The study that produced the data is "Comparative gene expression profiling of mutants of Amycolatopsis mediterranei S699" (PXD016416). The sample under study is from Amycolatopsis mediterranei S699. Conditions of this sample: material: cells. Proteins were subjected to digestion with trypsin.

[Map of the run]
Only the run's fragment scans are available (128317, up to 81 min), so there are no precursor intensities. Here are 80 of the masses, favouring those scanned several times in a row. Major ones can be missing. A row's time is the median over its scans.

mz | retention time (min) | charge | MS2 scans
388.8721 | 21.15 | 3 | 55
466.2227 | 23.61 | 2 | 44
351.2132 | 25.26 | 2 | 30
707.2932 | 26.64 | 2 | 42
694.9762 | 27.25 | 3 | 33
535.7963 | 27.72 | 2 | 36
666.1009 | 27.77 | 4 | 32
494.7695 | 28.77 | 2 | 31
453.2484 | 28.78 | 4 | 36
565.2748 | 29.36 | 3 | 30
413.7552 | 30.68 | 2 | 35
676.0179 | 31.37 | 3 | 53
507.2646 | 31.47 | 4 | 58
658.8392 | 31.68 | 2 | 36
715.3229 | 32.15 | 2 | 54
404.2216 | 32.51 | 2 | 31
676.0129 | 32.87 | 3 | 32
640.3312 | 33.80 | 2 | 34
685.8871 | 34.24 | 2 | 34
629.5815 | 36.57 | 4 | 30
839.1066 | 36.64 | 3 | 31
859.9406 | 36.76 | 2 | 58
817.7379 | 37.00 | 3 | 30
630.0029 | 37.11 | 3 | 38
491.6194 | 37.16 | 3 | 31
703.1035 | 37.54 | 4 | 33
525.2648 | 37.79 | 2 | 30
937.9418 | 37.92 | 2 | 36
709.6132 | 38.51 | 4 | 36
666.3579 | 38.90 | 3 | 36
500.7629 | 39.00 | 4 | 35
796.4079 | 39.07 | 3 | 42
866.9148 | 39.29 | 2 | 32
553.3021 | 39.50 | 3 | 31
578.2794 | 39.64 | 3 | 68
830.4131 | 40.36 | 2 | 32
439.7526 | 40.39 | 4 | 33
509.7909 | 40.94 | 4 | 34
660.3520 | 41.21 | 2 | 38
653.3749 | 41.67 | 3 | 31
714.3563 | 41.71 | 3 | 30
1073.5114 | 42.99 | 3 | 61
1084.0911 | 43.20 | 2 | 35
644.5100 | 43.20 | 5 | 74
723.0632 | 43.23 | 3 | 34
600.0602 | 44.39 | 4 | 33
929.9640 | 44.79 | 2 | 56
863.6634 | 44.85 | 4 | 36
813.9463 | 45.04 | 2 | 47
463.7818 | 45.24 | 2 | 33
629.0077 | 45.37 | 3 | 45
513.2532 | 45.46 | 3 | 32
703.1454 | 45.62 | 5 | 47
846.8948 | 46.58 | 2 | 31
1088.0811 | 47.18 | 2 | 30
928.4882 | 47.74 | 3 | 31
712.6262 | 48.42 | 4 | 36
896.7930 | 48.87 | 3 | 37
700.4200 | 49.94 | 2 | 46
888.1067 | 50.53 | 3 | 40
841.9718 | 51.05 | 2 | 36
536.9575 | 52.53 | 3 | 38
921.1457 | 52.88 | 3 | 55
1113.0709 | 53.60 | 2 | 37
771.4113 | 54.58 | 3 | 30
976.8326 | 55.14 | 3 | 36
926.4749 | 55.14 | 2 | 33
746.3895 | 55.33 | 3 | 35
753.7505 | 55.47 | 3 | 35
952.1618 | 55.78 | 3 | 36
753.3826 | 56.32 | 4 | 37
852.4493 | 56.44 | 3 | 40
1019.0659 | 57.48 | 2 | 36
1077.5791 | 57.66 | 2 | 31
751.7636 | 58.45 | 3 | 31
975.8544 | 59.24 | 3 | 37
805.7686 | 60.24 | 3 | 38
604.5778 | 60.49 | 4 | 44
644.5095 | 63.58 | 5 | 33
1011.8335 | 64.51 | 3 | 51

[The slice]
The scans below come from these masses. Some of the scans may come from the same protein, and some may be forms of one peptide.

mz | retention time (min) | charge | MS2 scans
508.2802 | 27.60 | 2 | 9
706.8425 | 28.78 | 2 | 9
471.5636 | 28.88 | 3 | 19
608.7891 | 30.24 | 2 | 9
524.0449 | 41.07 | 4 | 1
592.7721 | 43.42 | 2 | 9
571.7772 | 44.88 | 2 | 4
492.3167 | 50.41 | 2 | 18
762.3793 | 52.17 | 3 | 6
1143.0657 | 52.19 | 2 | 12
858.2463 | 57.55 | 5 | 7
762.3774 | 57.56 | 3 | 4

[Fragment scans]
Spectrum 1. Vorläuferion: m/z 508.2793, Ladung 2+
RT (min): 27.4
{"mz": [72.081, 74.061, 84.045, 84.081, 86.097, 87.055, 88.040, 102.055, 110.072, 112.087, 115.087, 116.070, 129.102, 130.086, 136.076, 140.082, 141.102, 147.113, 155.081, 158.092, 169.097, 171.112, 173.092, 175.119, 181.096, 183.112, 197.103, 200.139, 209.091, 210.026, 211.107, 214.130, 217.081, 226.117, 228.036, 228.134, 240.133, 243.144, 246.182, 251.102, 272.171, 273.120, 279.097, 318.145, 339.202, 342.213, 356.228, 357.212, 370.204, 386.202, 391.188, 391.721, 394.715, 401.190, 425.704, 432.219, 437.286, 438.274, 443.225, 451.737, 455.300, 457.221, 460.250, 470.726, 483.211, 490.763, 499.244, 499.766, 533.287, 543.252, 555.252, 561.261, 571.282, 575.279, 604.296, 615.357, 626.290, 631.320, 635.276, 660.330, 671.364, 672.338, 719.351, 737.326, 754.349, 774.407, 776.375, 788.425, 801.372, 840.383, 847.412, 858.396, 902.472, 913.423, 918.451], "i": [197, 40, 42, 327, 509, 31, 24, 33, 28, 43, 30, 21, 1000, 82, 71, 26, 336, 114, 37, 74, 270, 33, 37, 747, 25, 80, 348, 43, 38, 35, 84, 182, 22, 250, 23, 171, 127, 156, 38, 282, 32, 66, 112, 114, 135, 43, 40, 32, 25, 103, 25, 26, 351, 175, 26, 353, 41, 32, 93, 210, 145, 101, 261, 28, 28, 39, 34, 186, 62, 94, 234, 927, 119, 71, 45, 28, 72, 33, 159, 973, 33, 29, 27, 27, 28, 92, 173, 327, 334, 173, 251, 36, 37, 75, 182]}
Possible identities:
#1 LNKVEGAER | 99%
From: Aconitate hydratase A (RAM_25225, A0A9R0NZK6)
Ions assigned: 175.119 y1, 432.219 y4, 561.261 y5, 660.330 y6, 788.425 y7, 394.715 y7^2, 902.472 y8, 451.737 y8^2, 228.134 b2, 356.228 b3, 455.300 b4, 158.092 y1-17, 543.252 y5-18, 386.202 y7-17^2, 443.225 y8-17^2, 211.107 b2-17, 339.202 b3-17, 437.286 b4-18, 438.274 b4-17, 200.139 a2, 499.766 precursor-17^2, 243.144 int. NK, 342.213 int. NKV, 357.212 int. KVE, 72.081 imm. V, 84.045 imm. E-18, 84.081 imm. K-17, 86.097 imm. L/I, 87.055 imm. N, 102.055 imm. E, 112.087 imm. R-17

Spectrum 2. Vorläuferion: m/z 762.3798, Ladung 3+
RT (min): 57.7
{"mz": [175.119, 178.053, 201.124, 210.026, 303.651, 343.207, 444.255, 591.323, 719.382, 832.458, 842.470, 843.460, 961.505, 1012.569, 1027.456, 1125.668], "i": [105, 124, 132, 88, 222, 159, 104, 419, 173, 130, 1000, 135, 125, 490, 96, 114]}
Possible identities:
#1 ALGSWDPNADPSIEIQFTPAR | 90%
From: Aconitate hydratase A (RAM_25225, A0A9R0NZK6)
Ions assigned: 175.119 y1, 343.207 y3, 444.255 y4, 591.323 y5, 719.382 y6, 832.458 y7, 961.505 y8, 1027.456 b10

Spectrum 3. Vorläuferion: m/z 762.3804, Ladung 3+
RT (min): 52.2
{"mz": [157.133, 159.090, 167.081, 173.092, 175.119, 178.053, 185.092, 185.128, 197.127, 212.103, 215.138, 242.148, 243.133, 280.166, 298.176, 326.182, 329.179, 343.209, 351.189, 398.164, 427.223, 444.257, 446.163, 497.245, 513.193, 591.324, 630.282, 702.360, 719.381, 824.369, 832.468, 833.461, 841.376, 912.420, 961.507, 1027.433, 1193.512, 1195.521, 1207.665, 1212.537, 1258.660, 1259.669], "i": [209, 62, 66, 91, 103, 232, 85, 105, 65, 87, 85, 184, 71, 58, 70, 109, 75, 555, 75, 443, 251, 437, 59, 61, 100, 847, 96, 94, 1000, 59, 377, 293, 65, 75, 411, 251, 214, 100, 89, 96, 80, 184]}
Same precursor as scan 2, but 5 min earlier. Recurring here: scan 2's b10, y1, y3, y4, y5, y6, y7 and y8.
Possible identities:
#1 ALGSWDPNADPSIEIQFTPAR | 99%
From: Aconitate hydratase A (RAM_25225, A0A9R0NZK6)
Ions assigned: 175.119 y1, 343.209 y3, 444.257 y4, 591.324 y5, 719.381 y6, 832.468 y7, 961.507 y8, 1258.660 y11, 185.128 b2, 242.148 b3, 329.179 b4, 630.282 b6, 841.376 b8, 912.420 b9, 1027.433 b10, 326.182 y3-17, 427.223 y4-17, 702.360 y6-17, 351.189 y6-18^2, 497.245 b5-18, 824.369 b8-17, 1193.512 b12-18, 157.133 a2, 167.081 int. PS-18, 185.092 int. PS, 212.103 int. PN, 215.138 int. IE-28, 243.133 int. IE, 280.166 int. PSI-18, 298.176 int. PSI, 398.164 int. DPNA, 446.163 int. GSWD, 159.090 imm. W

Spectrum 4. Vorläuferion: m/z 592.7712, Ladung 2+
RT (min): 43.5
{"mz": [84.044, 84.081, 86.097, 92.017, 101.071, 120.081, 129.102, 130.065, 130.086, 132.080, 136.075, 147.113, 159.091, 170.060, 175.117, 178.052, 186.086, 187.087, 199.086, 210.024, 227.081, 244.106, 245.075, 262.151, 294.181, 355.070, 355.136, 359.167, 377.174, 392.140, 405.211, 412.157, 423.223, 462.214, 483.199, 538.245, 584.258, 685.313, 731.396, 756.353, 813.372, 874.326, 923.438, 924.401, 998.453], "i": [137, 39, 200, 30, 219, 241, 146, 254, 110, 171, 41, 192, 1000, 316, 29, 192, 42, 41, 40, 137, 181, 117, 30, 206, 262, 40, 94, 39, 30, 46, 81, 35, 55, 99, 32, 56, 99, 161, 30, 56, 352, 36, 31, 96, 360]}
Possible identities:
#1 WGQGAFDEFK | 99%
From: Aconitate hydratase A (RAM_25225, A0A9R0NZK6)
Ions assigned: 147.113 y1, 294.181 y2, 423.223 y3, 538.245 y4, 685.313 y5, 756.353 y6, 813.372 y7, 998.453 y9, 244.106 b2, 129.102 y1-18, 130.086 y1-17, 405.211 y3-18, 923.438 y8-18, 924.401 y8-17, 462.214 y8-18^2, 355.136 b3-17, 412.157 b4-17, 483.199 b5-17, 874.326 b8-17, 584.258 precursor-17^2, 186.086 int. GQ, 245.075 int. DE, 84.044 imm. E-18, 84.081 imm. K-17, 101.071 imm. Q, 120.081 imm. F, 159.091 imm. W

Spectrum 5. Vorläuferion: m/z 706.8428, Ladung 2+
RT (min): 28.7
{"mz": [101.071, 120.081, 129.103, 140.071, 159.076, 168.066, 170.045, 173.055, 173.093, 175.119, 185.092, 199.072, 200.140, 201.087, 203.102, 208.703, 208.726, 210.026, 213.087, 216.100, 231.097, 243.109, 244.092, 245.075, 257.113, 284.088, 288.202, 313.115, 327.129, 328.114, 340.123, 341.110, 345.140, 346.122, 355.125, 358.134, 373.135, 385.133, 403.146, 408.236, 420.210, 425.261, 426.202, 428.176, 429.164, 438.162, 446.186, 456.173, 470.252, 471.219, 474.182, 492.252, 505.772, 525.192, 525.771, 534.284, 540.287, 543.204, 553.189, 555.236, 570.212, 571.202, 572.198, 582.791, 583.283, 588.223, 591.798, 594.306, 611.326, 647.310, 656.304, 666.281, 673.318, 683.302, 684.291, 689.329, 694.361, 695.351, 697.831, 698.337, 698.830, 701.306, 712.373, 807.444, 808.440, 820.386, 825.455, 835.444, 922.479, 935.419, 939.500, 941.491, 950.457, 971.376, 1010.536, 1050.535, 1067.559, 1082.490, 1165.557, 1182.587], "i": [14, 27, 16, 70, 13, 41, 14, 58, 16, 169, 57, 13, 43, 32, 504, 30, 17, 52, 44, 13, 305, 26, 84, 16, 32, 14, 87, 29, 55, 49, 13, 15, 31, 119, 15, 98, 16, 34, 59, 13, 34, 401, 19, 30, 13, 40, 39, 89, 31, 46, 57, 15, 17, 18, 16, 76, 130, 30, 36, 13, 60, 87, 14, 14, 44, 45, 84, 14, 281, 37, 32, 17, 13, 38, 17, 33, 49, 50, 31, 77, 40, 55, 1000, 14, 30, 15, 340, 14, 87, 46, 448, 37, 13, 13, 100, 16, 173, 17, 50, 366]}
Possible identities:
#1 TEDGANITADHIR | 99%
From: Aconitate hydratase A (RAM_25225, A0A9R0NZK6)
Ions assigned: 175.119 y1, 288.202 y2, 425.261 y3, 540.287 y4, 611.326 y5, 712.373 y6, 825.455 y7, 939.500 y8, 470.252 y8^2, 1010.536 y9, 505.772 y9^2, 1067.559 y10, 534.284 y10^2, 1182.587 y11, 591.798 y11^2, 231.097 b2, 346.122 b3, 403.146 b4, 474.182 b5, 588.223 b6, 701.306 b7, 408.236 y3-17, 694.361 y6-18, 695.351 y6-17, 807.444 y7-18, 922.479 y8-17, 1050.535 y10-17, 525.771 y10-17^2, 1165.557 y11-17, 582.791 y11-18^2, 583.283 y11-17^2, 647.310 y12-18^2, 213.087 b2-18, 328.114 b3-18, 385.133 b4-18, 456.173 b5-18, 570.212 b6-18, 571.202 b6-17, 683.302 b7-18, 203.102 a2, 446.186 a5, 673.318 a7, 697.831 precursor-18^2, 173.055 int. DG, 173.093 int. TA, 243.109 int. GAN, 244.092 int. DGA, 245.075 int. ED, 358.134 int. DGAN, 373.135 int. EDGA

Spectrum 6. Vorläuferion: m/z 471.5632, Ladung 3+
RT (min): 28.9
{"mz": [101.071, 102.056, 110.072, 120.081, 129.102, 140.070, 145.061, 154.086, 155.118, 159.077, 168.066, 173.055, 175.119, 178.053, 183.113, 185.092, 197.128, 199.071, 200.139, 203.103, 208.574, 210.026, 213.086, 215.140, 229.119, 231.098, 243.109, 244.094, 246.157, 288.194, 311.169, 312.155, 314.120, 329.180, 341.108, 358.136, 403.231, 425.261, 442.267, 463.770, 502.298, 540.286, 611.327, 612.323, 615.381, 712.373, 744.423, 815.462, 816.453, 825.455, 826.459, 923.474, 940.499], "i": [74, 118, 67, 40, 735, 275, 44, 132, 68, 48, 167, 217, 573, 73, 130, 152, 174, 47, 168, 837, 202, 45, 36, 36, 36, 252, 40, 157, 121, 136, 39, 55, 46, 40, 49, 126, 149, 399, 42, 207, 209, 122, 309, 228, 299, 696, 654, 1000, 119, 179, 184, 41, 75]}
Same neutral mass as scan 5, in a different charge state and at about the same time. The peaks in common include scan 5's b2, y1, y3, y4, y5, y6 and y7.
Possible identities:
#1 TEDGANITADHIR | 99%
From: Aconitate hydratase A (RAM_25225, A0A9R0NZK6)
Ions assigned: 175.119 y1, 425.261 y3, 540.286 y4, 611.327 y5, 712.373 y6, 825.455 y7, 231.098 b2, 213.086 b2-18, 203.103 a2, 243.109 int. GAN, 244.094 int. DGA, 358.136 int. DGAN, 102.056 imm. E, 110.072 imm. H, 826.459 y7 13C
Probably mixed in: KAELVLDR [z=2] - 200.139 b2, 329.180 b3, 403.231 y3, 442.267 b4, 502.298 y4, 615.381 y5, 744.423 y6, 815.462 y7

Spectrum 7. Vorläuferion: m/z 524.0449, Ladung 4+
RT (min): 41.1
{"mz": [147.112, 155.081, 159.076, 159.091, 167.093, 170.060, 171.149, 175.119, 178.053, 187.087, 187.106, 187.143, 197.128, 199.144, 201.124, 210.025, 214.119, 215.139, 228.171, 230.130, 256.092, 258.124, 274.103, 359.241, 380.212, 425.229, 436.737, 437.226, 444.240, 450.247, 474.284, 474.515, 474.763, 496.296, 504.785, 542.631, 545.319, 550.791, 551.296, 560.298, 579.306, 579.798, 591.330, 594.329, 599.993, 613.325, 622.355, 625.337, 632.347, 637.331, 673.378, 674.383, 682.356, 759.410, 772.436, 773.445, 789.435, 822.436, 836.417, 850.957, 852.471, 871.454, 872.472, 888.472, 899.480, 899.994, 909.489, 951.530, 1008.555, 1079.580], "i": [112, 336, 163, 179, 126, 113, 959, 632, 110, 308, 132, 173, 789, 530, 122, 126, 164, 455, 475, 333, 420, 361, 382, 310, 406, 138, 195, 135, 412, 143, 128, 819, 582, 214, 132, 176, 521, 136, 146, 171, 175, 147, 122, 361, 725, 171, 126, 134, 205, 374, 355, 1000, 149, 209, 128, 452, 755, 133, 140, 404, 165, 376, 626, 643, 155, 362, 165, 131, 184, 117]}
Possible identities:
#1 VVPPGTGIVHQVNIE(cam)HLAR | 40%
#2 VVPPGTGIVH(cam)QVNIEHLAR | 30%
The doubt is over which residue is modified.
From: Aconitate hydratase A (RAM_25225, A0A9R0NZK6), if the peptide is right
Ions assigned (best match): 175.119 y1, 359.241 y3, 496.296 y4, 682.356 y5, 909.489 y7, 1008.555 y8, 504.785 y8^2, 637.331 y10^2, 425.229 y10^3, 850.957 y15^2, 899.480 y16^2, 599.993 y16^3, 450.247 y16^4, 632.347 y17^3, 199.144 b2, 560.298 y9-17^2, 951.530 b18-17^2, 171.149 a2

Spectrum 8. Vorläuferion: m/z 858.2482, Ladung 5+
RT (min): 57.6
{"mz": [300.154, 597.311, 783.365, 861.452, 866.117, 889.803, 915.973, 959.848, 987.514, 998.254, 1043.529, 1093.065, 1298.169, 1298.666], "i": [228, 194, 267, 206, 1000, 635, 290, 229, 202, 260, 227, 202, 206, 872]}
Possible identities:
#1 EAVTDLGGDPDKVNPLAPAELVIDHSVIIDVFGRPDAFER | 60%
From: Aconitate hydratase A (RAM_25225, A0A9R0NZK6), if the peptide is right
Ions assigned: 597.311 y10^2, 1043.529 y18^2, 1093.065 y19^2, 1298.169 y23^2, 300.154 b3

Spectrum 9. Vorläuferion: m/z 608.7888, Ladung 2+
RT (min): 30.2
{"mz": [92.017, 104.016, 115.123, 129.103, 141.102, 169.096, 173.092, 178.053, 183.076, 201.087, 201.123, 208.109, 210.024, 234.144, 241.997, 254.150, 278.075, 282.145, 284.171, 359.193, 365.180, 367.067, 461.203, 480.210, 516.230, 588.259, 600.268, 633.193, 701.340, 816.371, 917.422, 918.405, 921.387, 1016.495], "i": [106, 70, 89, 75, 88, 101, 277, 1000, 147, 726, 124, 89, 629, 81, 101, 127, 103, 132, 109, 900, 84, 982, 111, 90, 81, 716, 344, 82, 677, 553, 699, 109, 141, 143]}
Possible identities:
#1 EAVTDLGGDPDK | 99%
From: Aconitate hydratase A (RAM_25225, A0A9R0NZK6)
Ions assigned: 359.193 y3, 588.259 y6, 701.340 y7, 816.371 y8, 917.422 y9, 1016.495 y10, 201.087 b2, 516.230 b5, 129.103 y1-18, 183.076 b2-18, 282.145 b3-18, 173.092 a2, 600.268 precursor-17^2, 201.123 int. VT

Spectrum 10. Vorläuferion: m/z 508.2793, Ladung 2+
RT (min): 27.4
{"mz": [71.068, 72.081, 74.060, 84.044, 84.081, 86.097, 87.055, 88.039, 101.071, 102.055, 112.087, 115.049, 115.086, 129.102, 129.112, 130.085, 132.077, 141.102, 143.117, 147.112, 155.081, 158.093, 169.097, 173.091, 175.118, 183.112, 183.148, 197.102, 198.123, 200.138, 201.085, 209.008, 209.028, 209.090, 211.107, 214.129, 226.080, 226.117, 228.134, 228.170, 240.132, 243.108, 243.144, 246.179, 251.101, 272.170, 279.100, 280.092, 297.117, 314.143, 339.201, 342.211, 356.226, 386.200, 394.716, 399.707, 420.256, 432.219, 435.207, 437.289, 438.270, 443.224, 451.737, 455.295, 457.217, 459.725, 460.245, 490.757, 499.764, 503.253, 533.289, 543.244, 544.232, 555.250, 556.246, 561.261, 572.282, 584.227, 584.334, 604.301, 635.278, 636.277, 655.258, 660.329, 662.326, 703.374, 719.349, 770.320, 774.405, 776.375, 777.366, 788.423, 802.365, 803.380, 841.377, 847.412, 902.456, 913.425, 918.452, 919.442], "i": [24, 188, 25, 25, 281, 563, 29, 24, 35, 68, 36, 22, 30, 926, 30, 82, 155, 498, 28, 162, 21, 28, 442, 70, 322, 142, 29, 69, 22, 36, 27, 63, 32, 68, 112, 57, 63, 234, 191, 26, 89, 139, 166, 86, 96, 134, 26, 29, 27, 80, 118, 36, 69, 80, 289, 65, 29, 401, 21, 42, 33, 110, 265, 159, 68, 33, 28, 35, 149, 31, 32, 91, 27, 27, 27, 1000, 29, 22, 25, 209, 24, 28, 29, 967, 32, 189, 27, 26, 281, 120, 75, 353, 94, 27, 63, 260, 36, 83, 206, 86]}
Same precursor as scan 1 and at about the same time. The peaks in common include that scan's b4, y1, y4, y5, y6, y7, y7^2 and y8^2.
Possible identities:
#1 LNKVEGAER | 99%
From: Aconitate hydratase A (RAM_25225, A0A9R0NZK6)
Ions assigned: 175.118 y1, 432.219 y4, 561.261 y5, 660.329 y6, 788.423 y7, 394.716 y7^2, 451.737 y8^2, 228.134 b2, 356.226 b3, 455.295 b4, 584.334 b5, 158.093 y1-17, 544.232 y5-17, 386.200 y7-17^2, 443.224 y8-17^2, 211.107 b2-17, 339.201 b3-17, 437.289 b4-18, 438.270 b4-17, 200.138 a2, 499.764 precursor-17^2, 173.091 int. AE-28, 201.085 int. AE, 228.170 int. KV, 243.144 int. NK, 342.211 int. NKV, 72.081 imm. V, 84.044 imm. E-18, 84.081 imm. K-17, 86.097 imm. L/I, 87.055 imm. N, 102.055 imm. E, 112.087 imm. R-17, 129.112 imm. R
Probably mixed in: NQAVTNVDR [z=2] - 243.108 b2, 314.143 b3, 503.253 y4, 604.301 y5, 703.374 y6, 774.405 y7

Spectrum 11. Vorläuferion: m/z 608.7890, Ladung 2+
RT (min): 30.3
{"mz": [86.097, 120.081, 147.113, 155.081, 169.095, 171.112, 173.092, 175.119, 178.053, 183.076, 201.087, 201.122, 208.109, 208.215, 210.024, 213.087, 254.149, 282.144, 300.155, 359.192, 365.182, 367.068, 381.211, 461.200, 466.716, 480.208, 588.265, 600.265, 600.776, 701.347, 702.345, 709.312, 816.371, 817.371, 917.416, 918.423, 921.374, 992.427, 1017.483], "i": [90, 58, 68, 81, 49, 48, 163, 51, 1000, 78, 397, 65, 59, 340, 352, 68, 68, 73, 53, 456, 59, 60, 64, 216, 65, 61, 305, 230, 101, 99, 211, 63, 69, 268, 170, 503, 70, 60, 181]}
Same precursor as scan 9 and at about the same time. The peaks in common include scan 9's b2, y3, y6, y7, y8 and y9.
Possible identities:
#1 EAVTDLGGDPDK | 99%
From: Aconitate hydratase A (RAM_25225, A0A9R0NZK6)
Ions assigned: 147.113 y1, 359.192 y3, 588.265 y6, 701.347 y7, 816.371 y8, 917.416 y9, 201.087 b2, 300.155 b3, 183.076 b2-18, 282.144 b3-18, 173.092 a2, 86.097 imm. L/I

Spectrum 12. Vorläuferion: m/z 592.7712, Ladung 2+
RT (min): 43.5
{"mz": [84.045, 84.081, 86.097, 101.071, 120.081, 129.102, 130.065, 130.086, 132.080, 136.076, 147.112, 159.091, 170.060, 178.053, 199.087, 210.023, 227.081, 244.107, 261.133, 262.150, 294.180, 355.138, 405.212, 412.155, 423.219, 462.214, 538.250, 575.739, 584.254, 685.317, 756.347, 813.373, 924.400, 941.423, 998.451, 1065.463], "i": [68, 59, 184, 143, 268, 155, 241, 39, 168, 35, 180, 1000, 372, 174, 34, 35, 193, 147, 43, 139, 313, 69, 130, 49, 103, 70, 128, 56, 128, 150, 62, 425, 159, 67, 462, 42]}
The same precursor as scan 4 and at about the same time. The peaks in common include scan 4's y1, y2, y3, y4, y5, y6, y7 and y9.
Possible identities:
#1 WGQGAFDEFK | 99%
From: Aconitate hydratase A (RAM_25225, A0A9R0NZK6)
Ions assigned: 147.112 y1, 294.180 y2, 423.219 y3, 538.250 y4, 685.317 y5, 756.347 y6, 813.373 y7, 941.423 y8, 998.451 y9, 244.107 b2, 129.102 y1-18, 130.086 y1-17, 405.212 y3-18, 924.400 y8-17, 462.214 y8-18^2, 355.138 b3-17, 412.155 b4-17, 584.254 precursor-17^2, 84.045 imm. E-18, 84.081 imm. K-17, 101.071 imm. Q, 120.081 imm. F, 159.091 imm. W

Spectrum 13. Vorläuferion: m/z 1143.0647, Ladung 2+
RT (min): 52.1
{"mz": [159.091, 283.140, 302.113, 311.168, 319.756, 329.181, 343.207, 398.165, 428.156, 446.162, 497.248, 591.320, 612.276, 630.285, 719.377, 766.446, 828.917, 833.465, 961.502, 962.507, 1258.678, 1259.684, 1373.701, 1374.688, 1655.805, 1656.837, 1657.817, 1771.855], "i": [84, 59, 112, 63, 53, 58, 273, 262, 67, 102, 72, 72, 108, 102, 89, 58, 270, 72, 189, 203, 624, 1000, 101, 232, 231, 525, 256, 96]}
Same neutral mass as scan 2, in a different charge state, but 6 min earlier. Shared peaks include that scan's y3, y5, y6 and y8.
Possible identities:
#1 ALGSWDPNADPSIEIQFTPAR | 90%
From: Aconitate hydratase A (RAM_25225, A0A9R0NZK6)
Ions assigned: 343.207 y3, 591.320 y5, 719.377 y6, 961.502 y8, 1258.678 y11, 1373.701 y12, 329.181 b4, 630.285 b6, 311.168 b4-18, 497.248 b5-18, 612.276 b6-18, 283.140 int. PNA, 398.165 int. DPNA, 446.162 int. GSWD, 159.091 imm. W, 962.507 y8 13C

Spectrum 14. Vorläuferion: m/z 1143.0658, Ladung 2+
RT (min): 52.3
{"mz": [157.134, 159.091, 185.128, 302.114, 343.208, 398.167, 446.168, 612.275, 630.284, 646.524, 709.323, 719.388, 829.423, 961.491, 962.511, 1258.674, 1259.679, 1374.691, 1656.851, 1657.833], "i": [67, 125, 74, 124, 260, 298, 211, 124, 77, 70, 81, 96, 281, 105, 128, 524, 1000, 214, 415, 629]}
The same precursor as scan 13 and at about the same time. Shared peaks include scan 13's b6, y3, y6 and y11.
Possible identities:
#1 ALGSWDPNADPSIEIQFTPAR | 90%
From: Aconitate hydratase A (RAM_25225, A0A9R0NZK6)
Ions assigned: 343.208 y3, 719.388 y6, 1258.674 y11, 185.128 b2, 630.284 b6, 612.275 b6-18, 709.323 b7-18, 157.134 a2, 398.167 int. DPNA, 446.168 int. GSWD, 159.091 imm. W

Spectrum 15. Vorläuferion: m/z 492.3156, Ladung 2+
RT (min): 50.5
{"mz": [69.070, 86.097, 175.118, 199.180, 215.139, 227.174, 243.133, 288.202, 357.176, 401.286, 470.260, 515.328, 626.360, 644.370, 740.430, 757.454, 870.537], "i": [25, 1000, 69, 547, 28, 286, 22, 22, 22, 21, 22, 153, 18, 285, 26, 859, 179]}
Possible identities:
#1 ILLENLLR | 99%
From: Aconitate hydratase A (RAM_25225, A0A9R0NZK6)
Ions assigned: 175.118 y1, 288.202 y2, 401.286 y3, 515.328 y4, 644.370 y5, 757.454 y6, 870.537 y7, 227.174 b2, 626.360 y5-18, 740.430 y6-17, 199.180 a2, 215.139 int. LE-28, 243.133 int. LE, 357.176 int. LEN, 470.260 int. LLEN, 86.097 imm. L/I

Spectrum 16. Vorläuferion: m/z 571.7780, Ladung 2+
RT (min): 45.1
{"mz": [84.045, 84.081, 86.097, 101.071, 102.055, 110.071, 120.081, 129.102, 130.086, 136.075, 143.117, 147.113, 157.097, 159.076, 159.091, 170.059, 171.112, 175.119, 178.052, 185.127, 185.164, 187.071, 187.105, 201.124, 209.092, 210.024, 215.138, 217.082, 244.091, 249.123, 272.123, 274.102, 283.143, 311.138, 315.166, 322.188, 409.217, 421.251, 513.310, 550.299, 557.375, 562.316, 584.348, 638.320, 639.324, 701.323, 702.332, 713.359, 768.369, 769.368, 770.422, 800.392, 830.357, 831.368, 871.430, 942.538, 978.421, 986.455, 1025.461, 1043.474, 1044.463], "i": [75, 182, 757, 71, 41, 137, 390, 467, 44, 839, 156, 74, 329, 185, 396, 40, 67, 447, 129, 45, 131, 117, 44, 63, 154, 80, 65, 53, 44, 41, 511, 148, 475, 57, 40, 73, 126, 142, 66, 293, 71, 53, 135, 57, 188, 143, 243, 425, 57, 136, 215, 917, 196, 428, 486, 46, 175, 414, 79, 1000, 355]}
Possible identities:
#1 VGDASYEVFR | 99%
From: Aconitate hydratase A (RAM_25225, A0A9R0NZK6)
Ions assigned: 175.119 y1, 322.188 y2, 421.251 y3, 550.299 y4, 713.359 y5, 800.392 y6, 871.430 y7, 986.455 y8, 1043.474 y9, 157.097 b2, 272.123 b3, 1025.461 y9-18, 129.102 a2, 159.076 int. AS, 187.071 int. DA, 244.091 int. GDA, 274.102 int. DAS, 84.045 imm. E-18, 102.055 imm. E, 120.081 imm. F, 136.075 imm. Y

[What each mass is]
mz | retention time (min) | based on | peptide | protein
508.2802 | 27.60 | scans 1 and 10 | LNKVEGAER | Aconitate hydratase A (A0A9R0NZK6)
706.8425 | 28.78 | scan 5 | TEDGANITADHIR | Aconitate hydratase A (A0A9R0NZK6)
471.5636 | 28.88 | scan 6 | TEDGANITADHIR | Aconitate hydratase A (A0A9R0NZK6)
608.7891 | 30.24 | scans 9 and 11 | EAVTDLGGDPDK | Aconitate hydratase A (A0A9R0NZK6)
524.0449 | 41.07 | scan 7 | VVPPGTGIVHQVNIE(cam)HLAR (only a guess) | Aconitate hydratase A (A0A9R0NZK6), if the peptide is right
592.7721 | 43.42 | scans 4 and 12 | WGQGAFDEFK | Aconitate hydratase A (A0A9R0NZK6)
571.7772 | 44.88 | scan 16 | VGDASYEVFR | Aconitate hydratase A (A0A9R0NZK6)
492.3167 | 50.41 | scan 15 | ILLENLLR | Aconitate hydratase A (A0A9R0NZK6)
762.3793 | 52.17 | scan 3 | ALGSWDPNADPSIEIQFTPAR | Aconitate hydratase A (A0A9R0NZK6)
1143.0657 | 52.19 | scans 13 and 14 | ALGSWDPNADPSIEIQFTPAR | Aconitate hydratase A (A0A9R0NZK6)
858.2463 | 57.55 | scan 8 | EAVTDLGGDPDKVNPLAPAELVIDHSVIIDVFGRPDAFER (uncertain) | Aconitate hydratase A (A0A9R0NZK6), if the peptide is right
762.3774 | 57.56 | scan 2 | ALGSWDPNADPSIEIQFTPAR | Aconitate hydratase A (A0A9R0NZK6)

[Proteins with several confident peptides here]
- Scans 1, 2, 3, 4, 5, 6, 9, 10, 11, 12, 13, 14, 15 and 16: 7 peptides of Aconitate hydratase A (RAM_25225, A0A9R0NZK6). These scans cover residues 18-36, 43-84, 104-115 and 161-170 of its 937 residues. Scans 7 and 8 may belong here too.